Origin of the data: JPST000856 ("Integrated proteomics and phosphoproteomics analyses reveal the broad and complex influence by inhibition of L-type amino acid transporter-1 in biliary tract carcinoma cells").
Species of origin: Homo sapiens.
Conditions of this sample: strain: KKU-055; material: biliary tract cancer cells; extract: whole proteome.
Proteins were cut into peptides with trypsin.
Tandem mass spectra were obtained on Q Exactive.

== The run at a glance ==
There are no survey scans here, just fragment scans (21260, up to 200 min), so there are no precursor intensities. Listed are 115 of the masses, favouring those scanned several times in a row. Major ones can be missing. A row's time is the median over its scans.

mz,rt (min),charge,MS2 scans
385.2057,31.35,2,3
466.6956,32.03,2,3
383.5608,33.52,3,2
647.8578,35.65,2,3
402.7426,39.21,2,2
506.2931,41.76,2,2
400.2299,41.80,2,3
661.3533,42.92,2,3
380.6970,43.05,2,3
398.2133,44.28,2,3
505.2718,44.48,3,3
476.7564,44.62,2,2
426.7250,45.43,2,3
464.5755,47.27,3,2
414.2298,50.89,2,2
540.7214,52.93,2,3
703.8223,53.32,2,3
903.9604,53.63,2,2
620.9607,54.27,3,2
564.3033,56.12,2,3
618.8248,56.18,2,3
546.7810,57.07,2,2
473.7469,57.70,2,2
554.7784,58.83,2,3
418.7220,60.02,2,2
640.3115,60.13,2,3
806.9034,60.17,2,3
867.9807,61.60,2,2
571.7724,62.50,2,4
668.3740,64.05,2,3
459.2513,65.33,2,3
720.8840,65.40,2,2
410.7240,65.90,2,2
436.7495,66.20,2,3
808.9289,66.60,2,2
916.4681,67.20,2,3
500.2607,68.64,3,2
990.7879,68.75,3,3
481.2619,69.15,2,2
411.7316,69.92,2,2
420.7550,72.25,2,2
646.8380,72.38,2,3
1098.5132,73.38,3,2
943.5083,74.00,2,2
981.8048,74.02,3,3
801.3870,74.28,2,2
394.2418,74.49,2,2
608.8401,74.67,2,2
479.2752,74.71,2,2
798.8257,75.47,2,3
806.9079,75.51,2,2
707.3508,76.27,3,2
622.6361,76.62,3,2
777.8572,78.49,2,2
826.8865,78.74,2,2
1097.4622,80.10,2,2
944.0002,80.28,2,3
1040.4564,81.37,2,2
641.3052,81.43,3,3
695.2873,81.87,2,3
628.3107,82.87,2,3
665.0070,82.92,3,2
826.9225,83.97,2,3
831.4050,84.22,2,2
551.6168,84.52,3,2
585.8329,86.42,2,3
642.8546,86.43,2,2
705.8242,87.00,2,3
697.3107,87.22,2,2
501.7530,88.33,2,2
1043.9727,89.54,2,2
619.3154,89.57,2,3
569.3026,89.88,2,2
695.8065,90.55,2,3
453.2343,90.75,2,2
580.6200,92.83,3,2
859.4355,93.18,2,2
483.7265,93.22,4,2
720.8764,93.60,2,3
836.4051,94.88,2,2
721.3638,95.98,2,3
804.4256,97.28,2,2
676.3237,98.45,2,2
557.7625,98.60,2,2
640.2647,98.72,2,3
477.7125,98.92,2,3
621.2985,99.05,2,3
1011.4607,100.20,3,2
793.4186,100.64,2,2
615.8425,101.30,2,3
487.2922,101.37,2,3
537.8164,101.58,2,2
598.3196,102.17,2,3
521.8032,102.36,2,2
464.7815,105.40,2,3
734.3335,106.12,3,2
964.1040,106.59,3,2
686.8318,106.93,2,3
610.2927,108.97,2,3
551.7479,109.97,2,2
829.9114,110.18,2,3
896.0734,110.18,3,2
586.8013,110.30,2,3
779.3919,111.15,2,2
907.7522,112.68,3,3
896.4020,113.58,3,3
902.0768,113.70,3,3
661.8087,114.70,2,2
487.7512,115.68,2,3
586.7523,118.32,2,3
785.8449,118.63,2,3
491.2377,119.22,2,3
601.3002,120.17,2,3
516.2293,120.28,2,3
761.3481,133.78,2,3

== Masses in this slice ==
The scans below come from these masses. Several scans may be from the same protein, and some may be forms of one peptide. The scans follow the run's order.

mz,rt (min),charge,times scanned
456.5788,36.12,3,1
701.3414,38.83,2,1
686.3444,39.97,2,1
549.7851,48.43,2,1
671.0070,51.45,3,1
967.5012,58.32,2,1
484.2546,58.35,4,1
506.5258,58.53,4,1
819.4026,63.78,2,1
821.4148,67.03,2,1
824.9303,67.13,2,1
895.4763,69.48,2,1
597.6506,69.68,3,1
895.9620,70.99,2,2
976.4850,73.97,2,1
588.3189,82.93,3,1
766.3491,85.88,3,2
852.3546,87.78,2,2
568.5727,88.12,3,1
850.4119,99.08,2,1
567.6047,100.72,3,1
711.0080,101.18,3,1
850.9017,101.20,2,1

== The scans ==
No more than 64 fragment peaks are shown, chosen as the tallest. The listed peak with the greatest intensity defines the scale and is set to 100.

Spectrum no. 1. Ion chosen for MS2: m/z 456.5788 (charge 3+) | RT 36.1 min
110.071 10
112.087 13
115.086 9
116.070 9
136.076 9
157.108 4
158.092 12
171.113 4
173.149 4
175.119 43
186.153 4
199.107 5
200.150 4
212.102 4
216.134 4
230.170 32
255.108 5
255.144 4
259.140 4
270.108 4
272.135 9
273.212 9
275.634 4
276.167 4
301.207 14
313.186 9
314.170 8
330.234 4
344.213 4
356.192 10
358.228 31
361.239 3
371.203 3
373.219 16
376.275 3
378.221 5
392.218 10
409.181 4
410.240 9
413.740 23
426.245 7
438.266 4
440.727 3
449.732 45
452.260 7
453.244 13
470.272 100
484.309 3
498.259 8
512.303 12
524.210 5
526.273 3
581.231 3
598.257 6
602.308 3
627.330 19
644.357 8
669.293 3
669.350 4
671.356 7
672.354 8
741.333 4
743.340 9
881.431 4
Sequence: [TMT6plex]-AGPGDRDPPTR, 0.99
Matched peaks: 112.087 (Imm-R-NH3) | 157.108 (y1-H2O) | 158.092 (y1-NH3) | 171.113 (int(PT-CO)) | 175.119 (y1) | 199.107 (int(PT)) | 212.102 (int(GPG)) | 230.170 (intact tag) | 259.140 (y2-NH3) | 270.108 (int(PGD)) | 272.135 (int(DR)) | 273.212 (a1) | 276.167 (y2) | 301.207 (b1) | 330.234 (a2) | 356.192 (y3-NH3) | 358.228 (b2) | 371.203 (y6^2+) | 373.219 (y3) | 392.218 (b6^2+) | 440.727 (b7-H2O^2+) | 449.732 (b7^2+) | 452.260 (y4-H2O) | 453.244 (y4-NH3) | 470.272 (y4) | 484.309 (a4) | 498.259 (b8^2+) | 512.303 (b4) | 627.330 (b5) | 881.431 (b7-NH3)

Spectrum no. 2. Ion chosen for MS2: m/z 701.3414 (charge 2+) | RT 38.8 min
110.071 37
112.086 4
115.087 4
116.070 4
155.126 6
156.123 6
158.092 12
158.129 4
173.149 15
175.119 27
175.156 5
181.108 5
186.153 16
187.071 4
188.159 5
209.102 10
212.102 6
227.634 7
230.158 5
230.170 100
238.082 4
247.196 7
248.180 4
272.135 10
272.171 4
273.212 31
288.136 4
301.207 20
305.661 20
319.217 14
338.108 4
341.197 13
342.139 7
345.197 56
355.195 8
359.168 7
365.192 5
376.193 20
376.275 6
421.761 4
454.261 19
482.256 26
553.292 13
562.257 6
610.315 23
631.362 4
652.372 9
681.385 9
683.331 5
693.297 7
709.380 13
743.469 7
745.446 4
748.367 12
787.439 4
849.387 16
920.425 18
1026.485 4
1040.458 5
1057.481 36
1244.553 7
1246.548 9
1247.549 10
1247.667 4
Sequence: [TMT6plex]-DHAGVMGESNR, 0.99
Matched peaks: 110.071 (Imm-H) | 112.086 (Imm-R-NH3) | 158.092 (y1-NH3) | 175.119 (y1) | 181.108 (int(HA-CO)) | 187.071 (int(GE)) | 209.102 (int(HA)) | 230.170 (intact tag) | 272.135 (y2-NH3) | 288.136 (int(GVM)) | 345.197 (b1) | 355.195 (b5^2+) | 359.168 (y3-NH3) | 365.192 (int(HAGV)) | 376.193 (y3) | 454.261 (a2) | 482.256 (b2) | 553.292 (b3) | 562.257 (y5) | 610.315 (b4) | 681.385 (a5) | 693.297 (y6) | 709.380 (b5) | 849.387 (y8) | 920.425 (y9) | 1026.485 (b8) | 1040.458 (y10-NH3) | 1057.481 (y10)

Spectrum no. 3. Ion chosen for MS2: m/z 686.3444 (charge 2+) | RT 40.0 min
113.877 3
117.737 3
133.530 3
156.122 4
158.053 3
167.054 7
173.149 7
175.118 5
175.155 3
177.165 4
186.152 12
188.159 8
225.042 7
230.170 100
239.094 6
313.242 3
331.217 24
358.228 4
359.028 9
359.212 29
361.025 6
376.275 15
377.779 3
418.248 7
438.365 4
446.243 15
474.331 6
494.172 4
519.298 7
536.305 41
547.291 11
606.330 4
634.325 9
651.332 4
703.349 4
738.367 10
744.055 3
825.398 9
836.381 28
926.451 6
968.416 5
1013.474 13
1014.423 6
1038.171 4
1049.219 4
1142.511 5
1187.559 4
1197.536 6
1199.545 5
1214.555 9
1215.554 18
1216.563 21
Sequence: [TMT6plex]-ESTSSDC[Carbamidomethyl]K[TMT6plex], 0.99
Matched peaks: 230.170 (intact tag) | 331.217 (a1) | 359.212 (b1) | 376.275 (y1) | 418.248 (a2) | 446.243 (b2) | 519.298 (a3) | 536.305 (y2) | 547.291 (b3) | 606.330 (a4) | 634.325 (b4) | 651.332 (y3) | 703.349 (b5-H2O) | 738.367 (y4) | 825.398 (y5) | 836.381 (b6) | 926.451 (y6) | 1013.474 (y7)

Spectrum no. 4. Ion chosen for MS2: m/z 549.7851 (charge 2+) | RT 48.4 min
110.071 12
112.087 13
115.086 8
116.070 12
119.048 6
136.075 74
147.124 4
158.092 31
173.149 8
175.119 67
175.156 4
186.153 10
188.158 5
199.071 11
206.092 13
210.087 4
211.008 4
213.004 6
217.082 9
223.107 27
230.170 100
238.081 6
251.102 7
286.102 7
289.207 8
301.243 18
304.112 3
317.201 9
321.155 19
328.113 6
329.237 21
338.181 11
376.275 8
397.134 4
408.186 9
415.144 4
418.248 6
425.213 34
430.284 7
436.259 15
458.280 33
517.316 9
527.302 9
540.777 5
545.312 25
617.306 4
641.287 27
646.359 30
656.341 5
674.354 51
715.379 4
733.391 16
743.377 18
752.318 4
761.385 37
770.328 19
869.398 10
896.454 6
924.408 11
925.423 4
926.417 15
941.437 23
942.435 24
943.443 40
Sequence: [TMT6plex]-VESESYR, 0.99
Matched peaks: 112.087 (Imm-R-NH3) | 136.075 (Imm-Y) | 158.092 (y1-NH3) | 175.119 (y1) | 199.071 (int(ES-H2O)) | 217.082 (int(ES)) | 223.107 (int(SY-CO)) | 230.170 (intact tag) | 251.102 (int(SY)) | 286.102 (int(SES-H2O)) | 301.243 (a1) | 304.112 (int(SES)) | 321.155 (y2-NH3) | 329.237 (b1) | 338.181 (y2) | 408.186 (y3-NH3) | 425.213 (y3) | 430.284 (a2) | 458.280 (b2) | 517.316 (a3) | 527.302 (b3-H2O) | 540.777 (p-H2O^2+) | 545.312 (b3) | 641.287 (y5) | 646.359 (a4) | 656.341 (b4-H2O) | 674.354 (b4) | 733.391 (a5) | 743.377 (b5-H2O) | 752.318 (y6-H2O) | 761.385 (b5) | 770.328 (y6)

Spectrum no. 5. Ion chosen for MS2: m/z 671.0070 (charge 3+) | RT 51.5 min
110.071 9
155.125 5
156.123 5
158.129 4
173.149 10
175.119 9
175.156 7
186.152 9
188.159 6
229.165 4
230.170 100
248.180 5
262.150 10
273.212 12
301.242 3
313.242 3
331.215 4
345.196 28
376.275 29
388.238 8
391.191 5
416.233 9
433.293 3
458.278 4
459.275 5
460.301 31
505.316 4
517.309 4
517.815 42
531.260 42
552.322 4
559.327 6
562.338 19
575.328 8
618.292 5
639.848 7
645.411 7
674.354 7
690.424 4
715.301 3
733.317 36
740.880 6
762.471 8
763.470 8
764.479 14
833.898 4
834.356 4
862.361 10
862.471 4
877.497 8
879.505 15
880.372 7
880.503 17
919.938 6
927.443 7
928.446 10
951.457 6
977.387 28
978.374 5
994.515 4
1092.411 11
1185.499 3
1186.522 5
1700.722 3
Sequence: [TMT6plex]-DADSDEN[Deamidated]DK[TMT6plex]GEK[TMT6plex], 0.99
Matched peaks: 230.170 (intact tag) | 345.196 (b1) | 376.275 (y1) | 388.238 (a2) | 416.233 (b2) | 460.301 (y4^2+) | 505.316 (y2) | 517.815 (y5^2+) | 531.260 (b3) | 562.338 (y3) | 575.328 (y6^2+) | 618.292 (b4) | 639.848 (y7^2+) | 715.301 (b5-H2O) | 733.317 (b5) | 740.880 (y9^2+) | 862.361 (b6) | 977.387 (b7) | 1092.411 (b8)

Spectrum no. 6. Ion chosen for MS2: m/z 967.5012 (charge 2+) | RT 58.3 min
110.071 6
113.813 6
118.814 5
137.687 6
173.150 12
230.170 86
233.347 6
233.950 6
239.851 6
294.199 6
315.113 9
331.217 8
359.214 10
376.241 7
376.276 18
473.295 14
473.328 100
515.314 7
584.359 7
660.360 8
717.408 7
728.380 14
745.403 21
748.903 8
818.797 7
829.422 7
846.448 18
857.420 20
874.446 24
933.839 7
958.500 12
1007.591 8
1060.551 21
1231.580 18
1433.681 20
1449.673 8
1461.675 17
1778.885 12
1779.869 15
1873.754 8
Sequence: [TMT6plex]-ERTEEPMETEPK[TMT6plex], 0.99
Matched peaks: 230.170 (intact tag) | 331.217 (a1) | 359.214 (b1) | 376.276 (y1) | 473.328 (y2) | 515.314 (b2) | 584.359 (y3-H2O) | 717.408 (a4) | 728.380 (b4-NH3) | 745.403 (b4) | 846.448 (a5) | 857.420 (b5-NH3) | 874.446 (b5) | 958.500 (p-H2O^2+) | 1060.551 (y7) | 1231.580 (b8) | 1433.681 (a10) | 1461.675 (b10)

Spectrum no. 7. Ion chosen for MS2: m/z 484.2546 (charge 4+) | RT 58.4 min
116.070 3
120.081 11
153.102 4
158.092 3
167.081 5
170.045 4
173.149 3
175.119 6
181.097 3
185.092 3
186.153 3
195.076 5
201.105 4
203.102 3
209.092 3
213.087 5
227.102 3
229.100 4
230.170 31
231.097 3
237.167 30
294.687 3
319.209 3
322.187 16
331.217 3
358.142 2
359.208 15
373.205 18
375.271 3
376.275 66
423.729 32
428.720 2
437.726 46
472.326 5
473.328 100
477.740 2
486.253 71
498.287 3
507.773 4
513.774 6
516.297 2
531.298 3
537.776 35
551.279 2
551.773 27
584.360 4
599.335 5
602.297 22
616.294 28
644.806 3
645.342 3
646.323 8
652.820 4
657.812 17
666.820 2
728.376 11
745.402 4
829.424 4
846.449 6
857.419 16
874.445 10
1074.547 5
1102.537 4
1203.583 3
The same neutral mass as scan 6, in a different charge state and at about the same time. Recurring here: that scan's b1, b4, b5, y1 and y2.
Sequence: [TMT6plex]-ERTEEPMETEPK[TMT6plex], 0.99
Matched peaks: 201.105 (int(PM-CO)) | 203.102 (int(TE-CO)) | 209.092 (int(EP-H2O)) | 213.087 (int(TE-H2O)) | 227.102 (int(EP)) | 229.100 (int(PM)) | 230.170 (intact tag) | 231.097 (int(TE)) | 237.167 (y2^2+) | 331.217 (a1) | 358.142 (int(EPM)) | 359.208 (b1) | 373.205 (b4^2+) | 376.275 (y1) | 428.720 (b5-H2O^2+) | 437.726 (b5^2+) | 473.328 (y2) | 477.740 (b6-NH3^2+) | 486.253 (b6^2+) | 498.287 (b2-NH3) | 551.773 (b7^2+) | 584.360 (y3-H2O) | 599.335 (b3-NH3) | 616.294 (b8^2+) | 657.812 (b9-H2O^2+) | 666.820 (b9^2+) | 728.376 (b4-NH3) | 745.402 (b4) | 846.449 (a5) | 857.419 (b5-NH3) | 874.445 (b5) | 1074.547 (a7) | 1102.537 (b7)

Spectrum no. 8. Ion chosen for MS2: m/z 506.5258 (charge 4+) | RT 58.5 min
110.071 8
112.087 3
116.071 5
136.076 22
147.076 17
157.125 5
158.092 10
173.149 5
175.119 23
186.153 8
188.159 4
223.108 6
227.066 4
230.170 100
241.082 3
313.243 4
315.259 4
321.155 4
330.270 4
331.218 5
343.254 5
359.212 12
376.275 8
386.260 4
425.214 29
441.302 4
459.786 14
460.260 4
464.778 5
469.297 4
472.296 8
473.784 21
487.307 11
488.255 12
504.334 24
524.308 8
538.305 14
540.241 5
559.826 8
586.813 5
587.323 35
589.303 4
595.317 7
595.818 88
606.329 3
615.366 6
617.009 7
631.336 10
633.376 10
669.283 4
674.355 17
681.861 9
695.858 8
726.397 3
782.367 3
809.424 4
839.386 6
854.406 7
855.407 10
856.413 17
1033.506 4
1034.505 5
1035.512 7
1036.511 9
Sequence: [TMT6plex]-EETK[TMT6plex]EDAEEK[TMT6plex]Q, 0.99
Matched peaks: 147.076 (y1) | 230.170 (intact tag) | 331.218 (a1) | 359.212 (b1) | 460.260 (a2) | 464.778 (b4-H2O^2+) | 473.784 (b4^2+) | 487.307 (y2-NH3) | 488.255 (b2) | 504.334 (y2) | 538.305 (b5^2+) | 586.813 (b6-H2O^2+) | 589.303 (b3) | 595.818 (b6^2+) | 615.366 (y3-H2O) | 631.336 (b7^2+) | 633.376 (y3) | 695.858 (b8^2+)

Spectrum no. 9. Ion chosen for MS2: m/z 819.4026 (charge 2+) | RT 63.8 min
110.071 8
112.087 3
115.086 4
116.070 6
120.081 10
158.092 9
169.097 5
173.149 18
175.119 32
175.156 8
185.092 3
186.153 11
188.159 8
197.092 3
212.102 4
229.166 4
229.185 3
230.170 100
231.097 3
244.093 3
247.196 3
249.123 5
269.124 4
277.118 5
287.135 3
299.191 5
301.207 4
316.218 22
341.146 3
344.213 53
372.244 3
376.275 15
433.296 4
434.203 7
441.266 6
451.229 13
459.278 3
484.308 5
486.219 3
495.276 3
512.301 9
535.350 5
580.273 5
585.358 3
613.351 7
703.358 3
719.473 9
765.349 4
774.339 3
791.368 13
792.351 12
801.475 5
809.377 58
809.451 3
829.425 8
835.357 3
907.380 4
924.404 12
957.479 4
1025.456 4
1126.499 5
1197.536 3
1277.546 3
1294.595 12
Sequence: [TMT6plex]-NPATTN[Deamidated]QTEFER, 0.99
Matched peaks: 112.087 (Imm-R-NH3) | 120.081 (Imm-F) | 158.092 (y1-NH3) | 169.097 (int(PA)) | 175.119 (y1) | 230.170 (intact tag) | 231.097 (int(TE)) | 244.093 (int(N[Deamidated]Q)) | 249.123 (int(EF-CO)) | 277.118 (int(EF)) | 287.135 (y2-NH3) | 316.218 (a1) | 344.213 (b1) | 434.203 (y3-NH3) | 441.266 (b2) | 451.229 (y3) | 484.308 (a3) | 486.219 (int(PATTN[Deamidated])) | 495.276 (b3-NH3) | 512.301 (b3) | 580.273 (y4) | 585.358 (a4) | 613.351 (b4) | 791.368 (y6-H2O) | 792.351 (y6-NH3) | 809.377 (y6) | 829.425 (b6) | 907.380 (y7-NH3) | 924.404 (y7) | 957.479 (b7) | 1025.456 (y8) | 1126.499 (y9) | 1197.536 (y10) | 1294.595 (y11)

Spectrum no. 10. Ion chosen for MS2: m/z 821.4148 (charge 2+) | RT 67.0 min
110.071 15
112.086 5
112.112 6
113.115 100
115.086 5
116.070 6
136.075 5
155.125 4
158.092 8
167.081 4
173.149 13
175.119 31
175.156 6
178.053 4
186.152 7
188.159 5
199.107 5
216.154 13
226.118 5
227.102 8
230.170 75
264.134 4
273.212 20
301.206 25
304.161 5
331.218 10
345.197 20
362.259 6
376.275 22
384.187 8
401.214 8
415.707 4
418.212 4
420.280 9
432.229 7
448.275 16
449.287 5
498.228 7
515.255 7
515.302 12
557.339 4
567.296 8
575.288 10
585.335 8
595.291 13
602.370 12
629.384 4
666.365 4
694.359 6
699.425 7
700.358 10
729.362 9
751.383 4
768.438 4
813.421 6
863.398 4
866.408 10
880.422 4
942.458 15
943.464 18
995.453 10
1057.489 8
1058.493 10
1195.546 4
Sequence: [TMT6plex]-AFHN[Deamidated]EAQVNPER, 0.99
Matched peaks: 110.071 (Imm-H) | 112.086 (Imm-R-NH3) | 158.092 (y1-NH3) | 175.119 (y1) | 230.170 (intact tag) | 273.212 (a1) | 301.206 (b1) | 304.161 (y2) | 384.187 (y3-NH3) | 401.214 (y3) | 420.280 (a2) | 448.275 (b2) | 498.228 (y4-NH3) | 515.255 (y4) | 557.339 (a3) | 585.335 (b3) | 700.358 (b4) | 813.421 (y7) | 942.458 (y8) | 943.464 (y8 isotope) | 1057.489 (y9) | 1058.493 (y9 isotope)

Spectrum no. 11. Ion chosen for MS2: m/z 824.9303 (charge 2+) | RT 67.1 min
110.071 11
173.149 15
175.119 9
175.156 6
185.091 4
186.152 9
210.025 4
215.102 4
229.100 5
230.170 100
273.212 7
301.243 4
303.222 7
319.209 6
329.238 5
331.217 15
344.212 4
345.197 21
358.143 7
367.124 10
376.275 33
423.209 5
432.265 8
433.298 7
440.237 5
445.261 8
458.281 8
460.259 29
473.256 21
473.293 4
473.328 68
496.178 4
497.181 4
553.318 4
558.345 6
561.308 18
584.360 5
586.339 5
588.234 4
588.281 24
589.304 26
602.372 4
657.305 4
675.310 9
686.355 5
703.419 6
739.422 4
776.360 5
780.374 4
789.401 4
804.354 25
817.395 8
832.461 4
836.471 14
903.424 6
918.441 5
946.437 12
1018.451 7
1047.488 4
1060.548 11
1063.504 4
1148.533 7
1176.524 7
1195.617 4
Against scan 6, this peptide measures about 285.14 Da lighter. Shared peaks include that scan's y1, y2 and y7. Shifted by that mass: that scan's b4 to 460.259 (b2 here), b5 to 589.304 (b3 here), b8 to 946.437 (b6 here), b10 to 1176.524 (b8 here).
Sequence: [TMT6plex]-TEEPMETEPK[TMT6plex], 0.99
Matched peaks: 229.100 (int(PM)) | 230.170 (intact tag) | 303.222 (a1) | 331.217 (b1) | 358.143 (int(EPM)) | 376.275 (y1) | 432.265 (a2) | 460.259 (b2) | 473.328 (y2) | 561.308 (a3) | 584.360 (y3-H2O) | 588.234 (int(PMETE)) | 589.304 (b3) | 602.372 (y3) | 686.355 (b4) | 703.419 (y4) | 789.401 (a5) | 817.395 (b5) | 832.461 (y5) | 918.441 (a6) | 946.437 (b6) | 1047.488 (b7) | 1060.548 (y7) | 1148.533 (a8) | 1176.524 (b8)

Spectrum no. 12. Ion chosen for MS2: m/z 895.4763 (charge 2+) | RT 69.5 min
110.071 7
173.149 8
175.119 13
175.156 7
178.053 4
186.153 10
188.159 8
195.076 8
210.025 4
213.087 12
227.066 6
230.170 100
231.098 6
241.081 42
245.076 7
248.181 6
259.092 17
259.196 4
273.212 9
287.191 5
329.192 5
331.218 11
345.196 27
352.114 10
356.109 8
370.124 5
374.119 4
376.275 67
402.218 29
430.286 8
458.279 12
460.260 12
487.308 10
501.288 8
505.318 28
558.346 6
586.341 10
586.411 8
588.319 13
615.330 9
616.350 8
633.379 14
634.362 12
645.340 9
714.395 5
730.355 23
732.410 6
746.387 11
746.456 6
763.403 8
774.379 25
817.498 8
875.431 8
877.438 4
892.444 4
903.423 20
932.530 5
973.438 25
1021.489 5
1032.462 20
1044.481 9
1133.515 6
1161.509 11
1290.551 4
Sequence: [TMT6plex]-GDVNDQDAIQEK[TMT6plex], 0.90
Matched peaks: 230.170 (intact tag) | 259.196 (a1) | 287.191 (b1) | 376.275 (y1) | 402.218 (b2) | 487.308 (y2-H2O) | 501.288 (b3) | 505.318 (y2) | 615.330 (b4) | 616.350 (y3-NH3) | 633.379 (y3) | 645.340 (y9^2+) | 730.355 (b5) | 746.456 (y4) | 817.498 (y5) | 932.530 (y6) | 973.438 (b7) | 1044.481 (b8)

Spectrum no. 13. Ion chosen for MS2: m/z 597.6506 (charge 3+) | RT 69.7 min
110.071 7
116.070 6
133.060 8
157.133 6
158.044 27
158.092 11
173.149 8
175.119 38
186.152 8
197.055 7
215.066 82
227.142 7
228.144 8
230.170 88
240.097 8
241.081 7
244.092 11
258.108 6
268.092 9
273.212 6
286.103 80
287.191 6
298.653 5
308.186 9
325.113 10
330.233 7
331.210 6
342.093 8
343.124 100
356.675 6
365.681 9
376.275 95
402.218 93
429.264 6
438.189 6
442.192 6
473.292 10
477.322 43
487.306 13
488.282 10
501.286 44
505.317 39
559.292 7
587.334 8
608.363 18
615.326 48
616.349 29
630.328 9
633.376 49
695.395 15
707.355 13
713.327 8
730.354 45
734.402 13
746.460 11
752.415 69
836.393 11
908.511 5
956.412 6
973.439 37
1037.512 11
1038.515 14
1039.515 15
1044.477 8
Sequence: [TMT6plex]-GDVNDQDAIQEK[TMT6plex] isolated at M+1, 0.99
Matched peaks: 230.170 (intact tag) | 287.191 (b1) | 308.186 (y3-H2O^2+) | 376.275 (y1) | 402.218 (b2) | 473.292 (a3) | 487.306 (y2-H2O) | 501.286 (b3) | 505.317 (y2) | 587.334 (a4) | 615.326 (b4) | 616.349 (y3-NH3) | 633.376 (y3) | 713.327 (b5-NH3) | 730.354 (b5) | 746.460 (y4) | 956.412 (b7-NH3) | 973.439 (b7) | 1044.477 (b8)

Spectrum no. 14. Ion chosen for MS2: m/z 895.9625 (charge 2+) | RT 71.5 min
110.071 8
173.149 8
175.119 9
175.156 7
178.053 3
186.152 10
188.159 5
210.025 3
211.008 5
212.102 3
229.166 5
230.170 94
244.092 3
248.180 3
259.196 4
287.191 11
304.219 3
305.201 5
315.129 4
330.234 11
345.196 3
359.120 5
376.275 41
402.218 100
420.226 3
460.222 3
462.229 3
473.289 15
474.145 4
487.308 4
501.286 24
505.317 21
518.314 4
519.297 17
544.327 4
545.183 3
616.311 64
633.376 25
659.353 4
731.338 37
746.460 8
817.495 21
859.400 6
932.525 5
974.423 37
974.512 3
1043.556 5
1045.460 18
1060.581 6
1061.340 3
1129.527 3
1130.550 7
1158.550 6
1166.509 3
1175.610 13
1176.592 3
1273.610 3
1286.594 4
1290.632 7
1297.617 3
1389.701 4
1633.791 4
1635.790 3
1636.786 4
Relative to scan 12, the neutral mass is about 0.97 Da heavier. Shared peaks include that scan's b2, b3, y1, y2, y3, y4, y5 and y6. Moved by the same mass: that scan's b4 to 616.311, b5 to 731.338, b7 to 974.423, b8 to 1045.460.
Sequence: [TMT6plex]-GDVN[Deamidated]DQDAIQEK[TMT6plex], 0.99
Matched peaks: 230.170 (intact tag) | 244.092 (int(DQ)) | 259.196 (a1) | 287.191 (b1) | 315.129 (int(QDA)) | 359.120 (int(N[Deamidated]DQ)) | 376.275 (y1) | 402.218 (b2) | 473.289 (a3) | 474.145 (int(N[Deamidated]DQD)) | 487.308 (y2-H2O) | 501.286 (b3) | 505.317 (y2) | 616.311 (b4) | 633.376 (y3) | 731.338 (b5) | 746.460 (y4) | 817.495 (y5) | 859.400 (b6) | 932.525 (y6) | 974.423 (b7) | 1043.556 (y7-NH3) | 1045.460 (b8) | 1060.581 (y7) | 1130.550 (a9) | 1158.550 (b9) | 1175.610 (y8) | 1273.610 (y9-NH3) | 1286.594 (b10) | 1290.632 (y9) | 1389.701 (y10)

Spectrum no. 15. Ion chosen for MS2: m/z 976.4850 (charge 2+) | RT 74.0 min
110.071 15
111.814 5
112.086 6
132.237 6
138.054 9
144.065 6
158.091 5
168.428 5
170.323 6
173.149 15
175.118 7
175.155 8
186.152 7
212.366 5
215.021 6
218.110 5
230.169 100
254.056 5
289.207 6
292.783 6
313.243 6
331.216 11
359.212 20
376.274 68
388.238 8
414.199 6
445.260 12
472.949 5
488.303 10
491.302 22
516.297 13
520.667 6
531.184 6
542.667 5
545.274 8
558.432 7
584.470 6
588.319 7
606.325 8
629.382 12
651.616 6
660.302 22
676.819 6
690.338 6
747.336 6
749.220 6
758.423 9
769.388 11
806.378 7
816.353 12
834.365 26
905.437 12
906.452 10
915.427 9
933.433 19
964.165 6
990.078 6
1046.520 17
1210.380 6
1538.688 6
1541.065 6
Sequence: [TMT6plex]-EGEDSSVIHYDDK[TMT6plex], 0.99
Matched peaks: 110.071 (Imm-H) | 230.169 (intact tag) | 331.216 (a1) | 359.212 (b1) | 376.274 (y1) | 388.238 (a2) | 491.302 (y2) | 531.184 (int(HYDD)) | 545.274 (b3) | 588.319 (y3-H2O) | 606.325 (y3) | 660.302 (b4) | 747.336 (b5) | 769.388 (y4) | 816.353 (b6-H2O) | 834.365 (b6) | 905.437 (a7) | 906.452 (y5) | 915.427 (b7-H2O) | 933.433 (b7) | 1046.520 (b8)

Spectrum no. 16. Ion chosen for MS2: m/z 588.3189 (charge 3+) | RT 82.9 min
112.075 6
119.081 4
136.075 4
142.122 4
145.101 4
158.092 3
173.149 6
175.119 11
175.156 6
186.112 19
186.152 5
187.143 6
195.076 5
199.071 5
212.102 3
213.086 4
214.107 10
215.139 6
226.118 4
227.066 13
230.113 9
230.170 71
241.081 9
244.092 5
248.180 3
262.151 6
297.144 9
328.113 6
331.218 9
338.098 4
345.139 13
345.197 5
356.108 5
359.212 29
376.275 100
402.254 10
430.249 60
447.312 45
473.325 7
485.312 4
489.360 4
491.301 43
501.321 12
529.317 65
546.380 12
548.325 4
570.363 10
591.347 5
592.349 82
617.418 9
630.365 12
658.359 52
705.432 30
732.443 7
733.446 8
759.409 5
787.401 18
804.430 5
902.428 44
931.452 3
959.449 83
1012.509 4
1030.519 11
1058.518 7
Sequence: [TMT6plex]-EAVEEN[Deamidated]GVITDK[TMT6plex], 0.99
Matched peaks: 187.143 (int(IT-CO)) | 215.139 (int(IT)) | 230.170 (intact tag) | 331.218 (a1) | 359.212 (b1) | 376.275 (y1) | 402.254 (a2) | 430.249 (b2) | 491.301 (y2) | 501.321 (a3) | 529.317 (b3) | 592.349 (y3) | 630.365 (a4) | 658.359 (b4) | 705.432 (y4) | 759.409 (a5) | 787.401 (b5) | 902.428 (b6) | 931.452 (a7) | 959.449 (b7) | 1030.519 (a8) | 1058.518 (b8)

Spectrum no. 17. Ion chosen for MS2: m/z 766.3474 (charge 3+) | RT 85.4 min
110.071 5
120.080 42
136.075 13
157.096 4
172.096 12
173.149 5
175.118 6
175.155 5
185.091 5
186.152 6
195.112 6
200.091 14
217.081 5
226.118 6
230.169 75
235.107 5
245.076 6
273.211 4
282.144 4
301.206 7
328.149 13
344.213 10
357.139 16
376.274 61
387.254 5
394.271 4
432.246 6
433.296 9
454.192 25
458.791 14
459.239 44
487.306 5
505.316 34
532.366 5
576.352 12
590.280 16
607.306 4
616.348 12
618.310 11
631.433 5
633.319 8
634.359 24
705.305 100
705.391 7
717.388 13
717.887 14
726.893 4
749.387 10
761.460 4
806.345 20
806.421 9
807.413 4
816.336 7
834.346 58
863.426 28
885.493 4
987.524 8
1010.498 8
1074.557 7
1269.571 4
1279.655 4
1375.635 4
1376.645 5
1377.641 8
Sequence: [TMT6plex]-NDMDEPPSGDFGGDEEK[TMT6plex], 0.99
Matched peaks: 120.080 (Imm-F) | 157.096 (int(PS-CO)) | 185.091 (int(PS)) | 195.112 (int(PP)) | 217.081 (int(DE-CO)) | 230.169 (intact tag) | 245.076 (int(DE)) | 282.144 (int(PPS)) | 344.213 (b1) | 357.139 (int(PSGD)) | 376.274 (y1) | 454.192 (int(PPSGD)) | 459.239 (b2) | 487.306 (y2-H2O) | 505.316 (y2) | 590.280 (b3) | 616.348 (y3-H2O) | 634.359 (y3) | 705.305 (b4) | 749.387 (y4) | 816.336 (b5-H2O) | 834.346 (b5) | 863.426 (y6) | 1010.498 (y7) | 1269.571 (y10)

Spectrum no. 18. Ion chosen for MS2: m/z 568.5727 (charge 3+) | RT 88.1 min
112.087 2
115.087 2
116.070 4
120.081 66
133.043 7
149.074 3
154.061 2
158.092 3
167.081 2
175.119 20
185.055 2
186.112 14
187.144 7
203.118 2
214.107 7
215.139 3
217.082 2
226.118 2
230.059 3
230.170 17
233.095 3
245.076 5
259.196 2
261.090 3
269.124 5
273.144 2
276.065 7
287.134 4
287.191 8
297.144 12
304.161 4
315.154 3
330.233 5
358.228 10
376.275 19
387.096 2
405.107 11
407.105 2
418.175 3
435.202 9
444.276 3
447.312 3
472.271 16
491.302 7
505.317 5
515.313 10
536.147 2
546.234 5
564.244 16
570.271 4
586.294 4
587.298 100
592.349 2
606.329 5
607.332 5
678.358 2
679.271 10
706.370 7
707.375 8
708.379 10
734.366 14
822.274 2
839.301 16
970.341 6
Sequence: [TMT6plex]-GANDFMC[Carbamidomethyl]DEMER, 0.99
Matched peaks: 112.087 (Imm-R-NH3) | 120.081 (Imm-F) | 133.043 (Imm-C(cam)) | 158.092 (y1-NH3) | 175.119 (y1) | 217.082 (int(DE-CO)) | 230.170 (intact tag) | 233.095 (int(EM-CO)) | 245.076 (int(DE)) | 259.196 (a1) | 261.090 (int(EM)) | 276.065 (int(C[Carbamidomethyl]D)) | 287.134 (y2-NH3) | 287.191 (b1) | 304.161 (y2) | 330.233 (a2) | 358.228 (b2) | 387.096 (int(C[Carbamidomethyl]DE-H2O)) | 405.107 (int(C[Carbamidomethyl]DE)) | 407.105 (int(MC[Carbamidomethyl]D)) | 418.175 (y3-NH3) | 435.202 (y3) | 444.276 (a3) | 472.271 (b3) | 536.147 (int(MC[Carbamidomethyl]DE)) | 546.234 (y4-H2O) | 564.244 (y4) | 570.271 (b4-NH3) | 587.298 (b4) | 679.271 (y5) | 706.370 (a5) | 734.366 (b5) | 822.274 (y6-NH3) | 839.301 (y6) | 970.341 (y7)

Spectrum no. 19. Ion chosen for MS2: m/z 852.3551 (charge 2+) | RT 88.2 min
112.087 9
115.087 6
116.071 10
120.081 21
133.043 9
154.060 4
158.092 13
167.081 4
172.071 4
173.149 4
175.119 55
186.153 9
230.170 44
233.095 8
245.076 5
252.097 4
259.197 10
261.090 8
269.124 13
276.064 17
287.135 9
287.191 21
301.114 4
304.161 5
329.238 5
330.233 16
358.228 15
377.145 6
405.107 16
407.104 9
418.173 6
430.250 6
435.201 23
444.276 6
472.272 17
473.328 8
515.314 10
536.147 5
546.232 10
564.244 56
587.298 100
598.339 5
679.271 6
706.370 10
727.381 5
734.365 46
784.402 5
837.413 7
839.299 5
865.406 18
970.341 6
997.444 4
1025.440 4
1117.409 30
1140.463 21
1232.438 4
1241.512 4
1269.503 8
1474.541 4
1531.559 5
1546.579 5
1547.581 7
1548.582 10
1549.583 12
Same neutral mass as scan 18, at another charge and at about the same time. Recurring here: that scan's b5, y1, y2, y3, y4, y5, y6 and y7.
Sequence: [TMT6plex]-GANDFMC[Carbamidomethyl]DEMER, 0.99
Matched peaks: 112.087 (Imm-R-NH3) | 120.081 (Imm-F) | 133.043 (Imm-C(cam)) | 158.092 (y1-NH3) | 175.119 (y1) | 230.170 (intact tag) | 233.095 (int(EM-CO)) | 245.076 (int(DE)) | 259.197 (a1) | 261.090 (int(EM)) | 276.064 (int(C[Carbamidomethyl]D)) | 287.135 (y2-NH3) | 287.191 (b1) | 301.114 (int(AND)) | 304.161 (y2) | 330.233 (a2) | 358.228 (b2) | 377.145 (int(NDF)) | 405.107 (int(C[Carbamidomethyl]DE)) | 407.104 (int(MC[Carbamidomethyl]D)) | 418.173 (y3-NH3) | 435.201 (y3) | 444.276 (a3) | 472.272 (b3) | 536.147 (int(MC[Carbamidomethyl]DE)) | 546.232 (y4-H2O) | 564.244 (y4) | 587.298 (b4) | 679.271 (y5) | 706.370 (a5) | 734.365 (b5) | 837.413 (a6) | 839.299 (y6) | 865.406 (b6) | 970.341 (y7) | 997.444 (a7) | 1025.440 (b7) | 1117.409 (y8) | 1140.463 (b8) | 1232.438 (y9) | 1241.512 (a9) | 1269.503 (b9)

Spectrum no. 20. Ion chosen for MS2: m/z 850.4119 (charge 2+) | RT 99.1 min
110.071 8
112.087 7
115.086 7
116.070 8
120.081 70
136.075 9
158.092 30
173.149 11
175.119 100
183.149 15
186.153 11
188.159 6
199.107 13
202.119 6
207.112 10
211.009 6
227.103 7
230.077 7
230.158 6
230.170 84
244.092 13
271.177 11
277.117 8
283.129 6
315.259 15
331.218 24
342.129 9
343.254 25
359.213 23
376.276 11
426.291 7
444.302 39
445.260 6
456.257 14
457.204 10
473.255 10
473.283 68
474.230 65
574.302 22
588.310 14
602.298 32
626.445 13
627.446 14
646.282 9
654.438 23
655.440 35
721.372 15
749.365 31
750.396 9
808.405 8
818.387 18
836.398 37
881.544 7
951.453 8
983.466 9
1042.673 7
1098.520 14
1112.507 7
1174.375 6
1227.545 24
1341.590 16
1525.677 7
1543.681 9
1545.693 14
Sequence: [TMT6plex]-ENEFSFEDNAIR, 0.99
Matched peaks: 112.087 (Imm-R-NH3) | 120.081 (Imm-F) | 158.092 (y1-NH3) | 175.119 (y1) | 230.077 (int(DN)) | 230.170 (intact tag) | 244.092 (int(NE)) | 271.177 (y2-NH3) | 277.117 (int(EF)) | 331.218 (a1) | 359.213 (b1) | 445.260 (a2) | 456.257 (y4-NH3) | 473.255 (b2) | 473.283 (y4) | 574.302 (a3) | 588.310 (y5) | 602.298 (b3) | 721.372 (a4) | 749.365 (b4) | 808.405 (a5) | 818.387 (b5-H2O) | 836.398 (b5) | 951.453 (y8) | 983.466 (b6) | 1098.520 (y9) | 1112.507 (b7) | 1227.545 (b8) | 1341.590 (b9)

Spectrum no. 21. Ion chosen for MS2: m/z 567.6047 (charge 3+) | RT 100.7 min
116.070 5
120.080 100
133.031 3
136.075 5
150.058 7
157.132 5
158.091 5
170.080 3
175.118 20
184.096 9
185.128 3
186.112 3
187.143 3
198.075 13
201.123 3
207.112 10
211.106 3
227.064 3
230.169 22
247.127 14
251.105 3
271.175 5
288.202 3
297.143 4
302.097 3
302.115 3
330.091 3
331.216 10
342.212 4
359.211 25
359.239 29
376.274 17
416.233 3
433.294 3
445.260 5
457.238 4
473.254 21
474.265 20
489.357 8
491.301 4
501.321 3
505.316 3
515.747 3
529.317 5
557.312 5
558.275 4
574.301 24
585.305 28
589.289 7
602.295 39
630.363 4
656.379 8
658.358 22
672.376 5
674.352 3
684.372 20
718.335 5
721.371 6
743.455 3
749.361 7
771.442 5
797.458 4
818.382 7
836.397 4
Against scan 20, the neutral mass is about 0.98 Da heavier. The peaks in common include scan 20's b1, b2, b3, b4, b5 and y1. Shifted by that mass: that scan's y4 to 474.265, y5 to 589.289.
Sequence: [TMT6plex]-ENEFSFEDN[Deamidated]AIR, 0.99
Matched peaks: 120.080 (Imm-F) | 157.132 (int(AI-CO)) | 158.091 (y1-NH3) | 175.118 (y1) | 185.128 (int(AI)) | 230.169 (intact tag) | 271.175 (y2-NH3) | 288.202 (y2) | 302.097 (int(DN[Deamidated]A)) | 331.216 (a1) | 342.212 (y3-NH3) | 359.211 (b1) | 359.239 (y3) | 445.260 (a2) | 457.238 (y4-NH3) | 473.254 (b2) | 474.265 (y4) | 574.301 (a3) | 589.289 (y5) | 602.295 (b3) | 718.335 (y6) | 721.371 (a4) | 749.361 (b4) | 818.382 (b5-H2O) | 836.397 (b5)

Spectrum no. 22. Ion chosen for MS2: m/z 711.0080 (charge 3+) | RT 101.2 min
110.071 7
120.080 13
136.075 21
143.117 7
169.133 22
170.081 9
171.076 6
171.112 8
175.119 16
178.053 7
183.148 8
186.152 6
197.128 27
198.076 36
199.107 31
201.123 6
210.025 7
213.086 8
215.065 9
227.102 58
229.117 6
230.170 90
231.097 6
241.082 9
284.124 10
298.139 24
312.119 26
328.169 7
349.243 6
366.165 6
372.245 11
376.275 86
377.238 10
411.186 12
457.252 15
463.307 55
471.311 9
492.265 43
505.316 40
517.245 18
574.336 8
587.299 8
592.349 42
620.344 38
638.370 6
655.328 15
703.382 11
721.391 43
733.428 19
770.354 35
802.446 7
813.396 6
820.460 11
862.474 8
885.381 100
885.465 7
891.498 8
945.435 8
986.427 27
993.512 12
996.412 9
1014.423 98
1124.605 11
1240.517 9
Sequence: [TMT6plex]-FDYDDEPEAVEESK[TMT6plex], 0.99
Matched peaks: 120.080 (Imm-F) | 136.075 (Imm-Y) | 143.117 (int(AV-CO)) | 171.112 (int(AV)) | 199.107 (int(EP-CO)) | 201.123 (int(VE-CO)) | 227.102 (int(EP)) | 229.117 (int(VE)) | 230.170 (intact tag) | 298.139 (int(PEA)) | 349.243 (a1) | 376.275 (y1) | 377.238 (b1) | 463.307 (y2) | 492.265 (b2) | 574.336 (y3-H2O) | 592.349 (y3) | 655.328 (b3) | 703.382 (y4-H2O) | 721.391 (y4) | 770.354 (b4) | 802.446 (y5-H2O) | 820.460 (y5) | 885.381 (b5) | 891.498 (y6) | 986.427 (a6) | 996.412 (b6-H2O) | 1014.423 (b6) | 1240.517 (b8)

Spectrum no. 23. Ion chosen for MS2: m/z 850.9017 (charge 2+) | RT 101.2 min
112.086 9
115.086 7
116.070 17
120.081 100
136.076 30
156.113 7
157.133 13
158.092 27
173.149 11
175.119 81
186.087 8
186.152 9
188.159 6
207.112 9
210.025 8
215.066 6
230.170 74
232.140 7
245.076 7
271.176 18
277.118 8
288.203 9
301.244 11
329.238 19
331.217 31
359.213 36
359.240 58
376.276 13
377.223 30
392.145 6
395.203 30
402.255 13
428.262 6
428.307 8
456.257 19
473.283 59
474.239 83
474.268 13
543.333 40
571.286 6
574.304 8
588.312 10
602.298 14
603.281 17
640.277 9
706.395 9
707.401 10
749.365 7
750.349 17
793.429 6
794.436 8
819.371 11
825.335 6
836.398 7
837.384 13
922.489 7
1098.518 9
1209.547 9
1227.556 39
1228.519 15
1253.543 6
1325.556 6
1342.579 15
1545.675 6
The same neutral mass as scan 21, at another charge and at about the same time. A modification may sit on another residue here, which would move the fragments between the two sites. The peaks in common include scan 21's b1, y1, y2 and y3.
Sequence: [TMT6plex]-EN[Deamidated]EFSFEDNAIR, 0.99
Matched peaks: 112.086 (Imm-R-NH3) | 120.081 (Imm-F) | 158.092 (y1-NH3) | 175.119 (y1) | 186.087 (int(NA)) | 230.170 (intact tag) | 245.076 (int(N[Deamidated]E)) | 271.176 (y2-NH3) | 277.118 (int(EF)) | 288.203 (y2) | 331.217 (a1) | 359.213 (b1) | 359.240 (y3) | 392.145 (int(N[Deamidated]EF)) | 456.257 (y4-NH3) | 473.283 (y4) | 474.239 (b2) | 571.286 (y5-NH3) | 588.312 (y5) | 603.281 (b3) | 750.349 (b4) | 819.371 (b5-H2O) | 837.384 (b5) | 1098.518 (y9) | 1209.547 (y10-H2O) | 1227.556 (y10) | 1228.519 (b8)

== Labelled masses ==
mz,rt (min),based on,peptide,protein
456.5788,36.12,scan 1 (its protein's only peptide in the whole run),[TMT6plex]-AGPGDRDPPTR,FXR2 (rests on one peptide)
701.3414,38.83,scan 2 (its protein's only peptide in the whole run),[TMT6plex]-DHAGVMGESNR,RAP1GDS1 (rests on one peptide)
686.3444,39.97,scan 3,[TMT6plex]-ESTSSDC[Carbamidomethyl]K[TMT6plex],ZNF609
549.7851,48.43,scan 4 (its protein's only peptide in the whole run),[TMT6plex]-VESESYR,ENOPH1 (rests on one peptide)
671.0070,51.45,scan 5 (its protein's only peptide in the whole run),[TMT6plex]-DADSDEN[Deamidated]DK[TMT6plex]GEK[TMT6plex],PUM1 (rests on one peptide)
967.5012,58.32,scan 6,[TMT6plex]-ERTEEPMETEPK[TMT6plex],CHD4
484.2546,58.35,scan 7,[TMT6plex]-ERTEEPMETEPK[TMT6plex],CHD4
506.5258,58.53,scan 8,[TMT6plex]-EETK[TMT6plex]EDAEEK[TMT6plex]Q,RANBP1
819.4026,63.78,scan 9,[TMT6plex]-NPATTN[Deamidated]QTEFER,CDK9
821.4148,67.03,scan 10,[TMT6plex]-AFHN[Deamidated]EAQVNPER,TCP1
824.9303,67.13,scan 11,[TMT6plex]-TEEPMETEPK[TMT6plex],CHD4
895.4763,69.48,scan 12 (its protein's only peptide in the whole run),[TMT6plex]-GDVNDQDAIQEK[TMT6plex],MYOT (rests on one peptide)
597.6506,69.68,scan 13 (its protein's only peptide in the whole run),[TMT6plex]-GDVNDQDAIQEK[TMT6plex] isolated at M+1,MYOT (rests on one peptide)
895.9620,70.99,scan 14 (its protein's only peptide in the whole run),[TMT6plex]-GDVN[Deamidated]DQDAIQEK[TMT6plex],MYOT (rests on one peptide)
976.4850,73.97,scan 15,[TMT6plex]-EGEDSSVIHYDDK[TMT6plex],CHD4
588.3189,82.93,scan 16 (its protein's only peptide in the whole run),[TMT6plex]-EAVEEN[Deamidated]GVITDK[TMT6plex],PBK (rests on one peptide)
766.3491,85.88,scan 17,[TMT6plex]-NDMDEPPSGDFGGDEEK[TMT6plex],CHD4
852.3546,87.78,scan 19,[TMT6plex]-GANDFMC[Carbamidomethyl]DEMER,TCP1
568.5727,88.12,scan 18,[TMT6plex]-GANDFMC[Carbamidomethyl]DEMER,TCP1
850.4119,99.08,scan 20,[TMT6plex]-ENEFSFEDNAIR,CHD4 (or a close relative)
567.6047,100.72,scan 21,[TMT6plex]-ENEFSFEDN[Deamidated]AIR,CHD4 (or a close relative)
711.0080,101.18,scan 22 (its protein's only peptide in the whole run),[TMT6plex]-FDYDDEPEAVEESK[TMT6plex],SCAF4 (rests on one peptide)
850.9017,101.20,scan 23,[TMT6plex]-EN[Deamidated]EFSFEDNAIR,CHD4 (or a close relative)

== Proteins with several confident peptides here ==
- Scans 6, 7, 11, 15, 17, 20, 21 and 23: 5 peptides of Chromodomain-helicase-DNA-binding protein 4 (CHD4, Q14839). These scans cover residues 578-594, 818-829, 1240-1252 and 1625-1636 of its 1912 residues. 1 of the peptides could also come from a close relative.
- Scans 10, 18 and 19: 2 peptides of T-complex protein 1 subunit alpha (TCP1, P17987). These scans cover residues 379-390 and 469-480 of its 556 residues.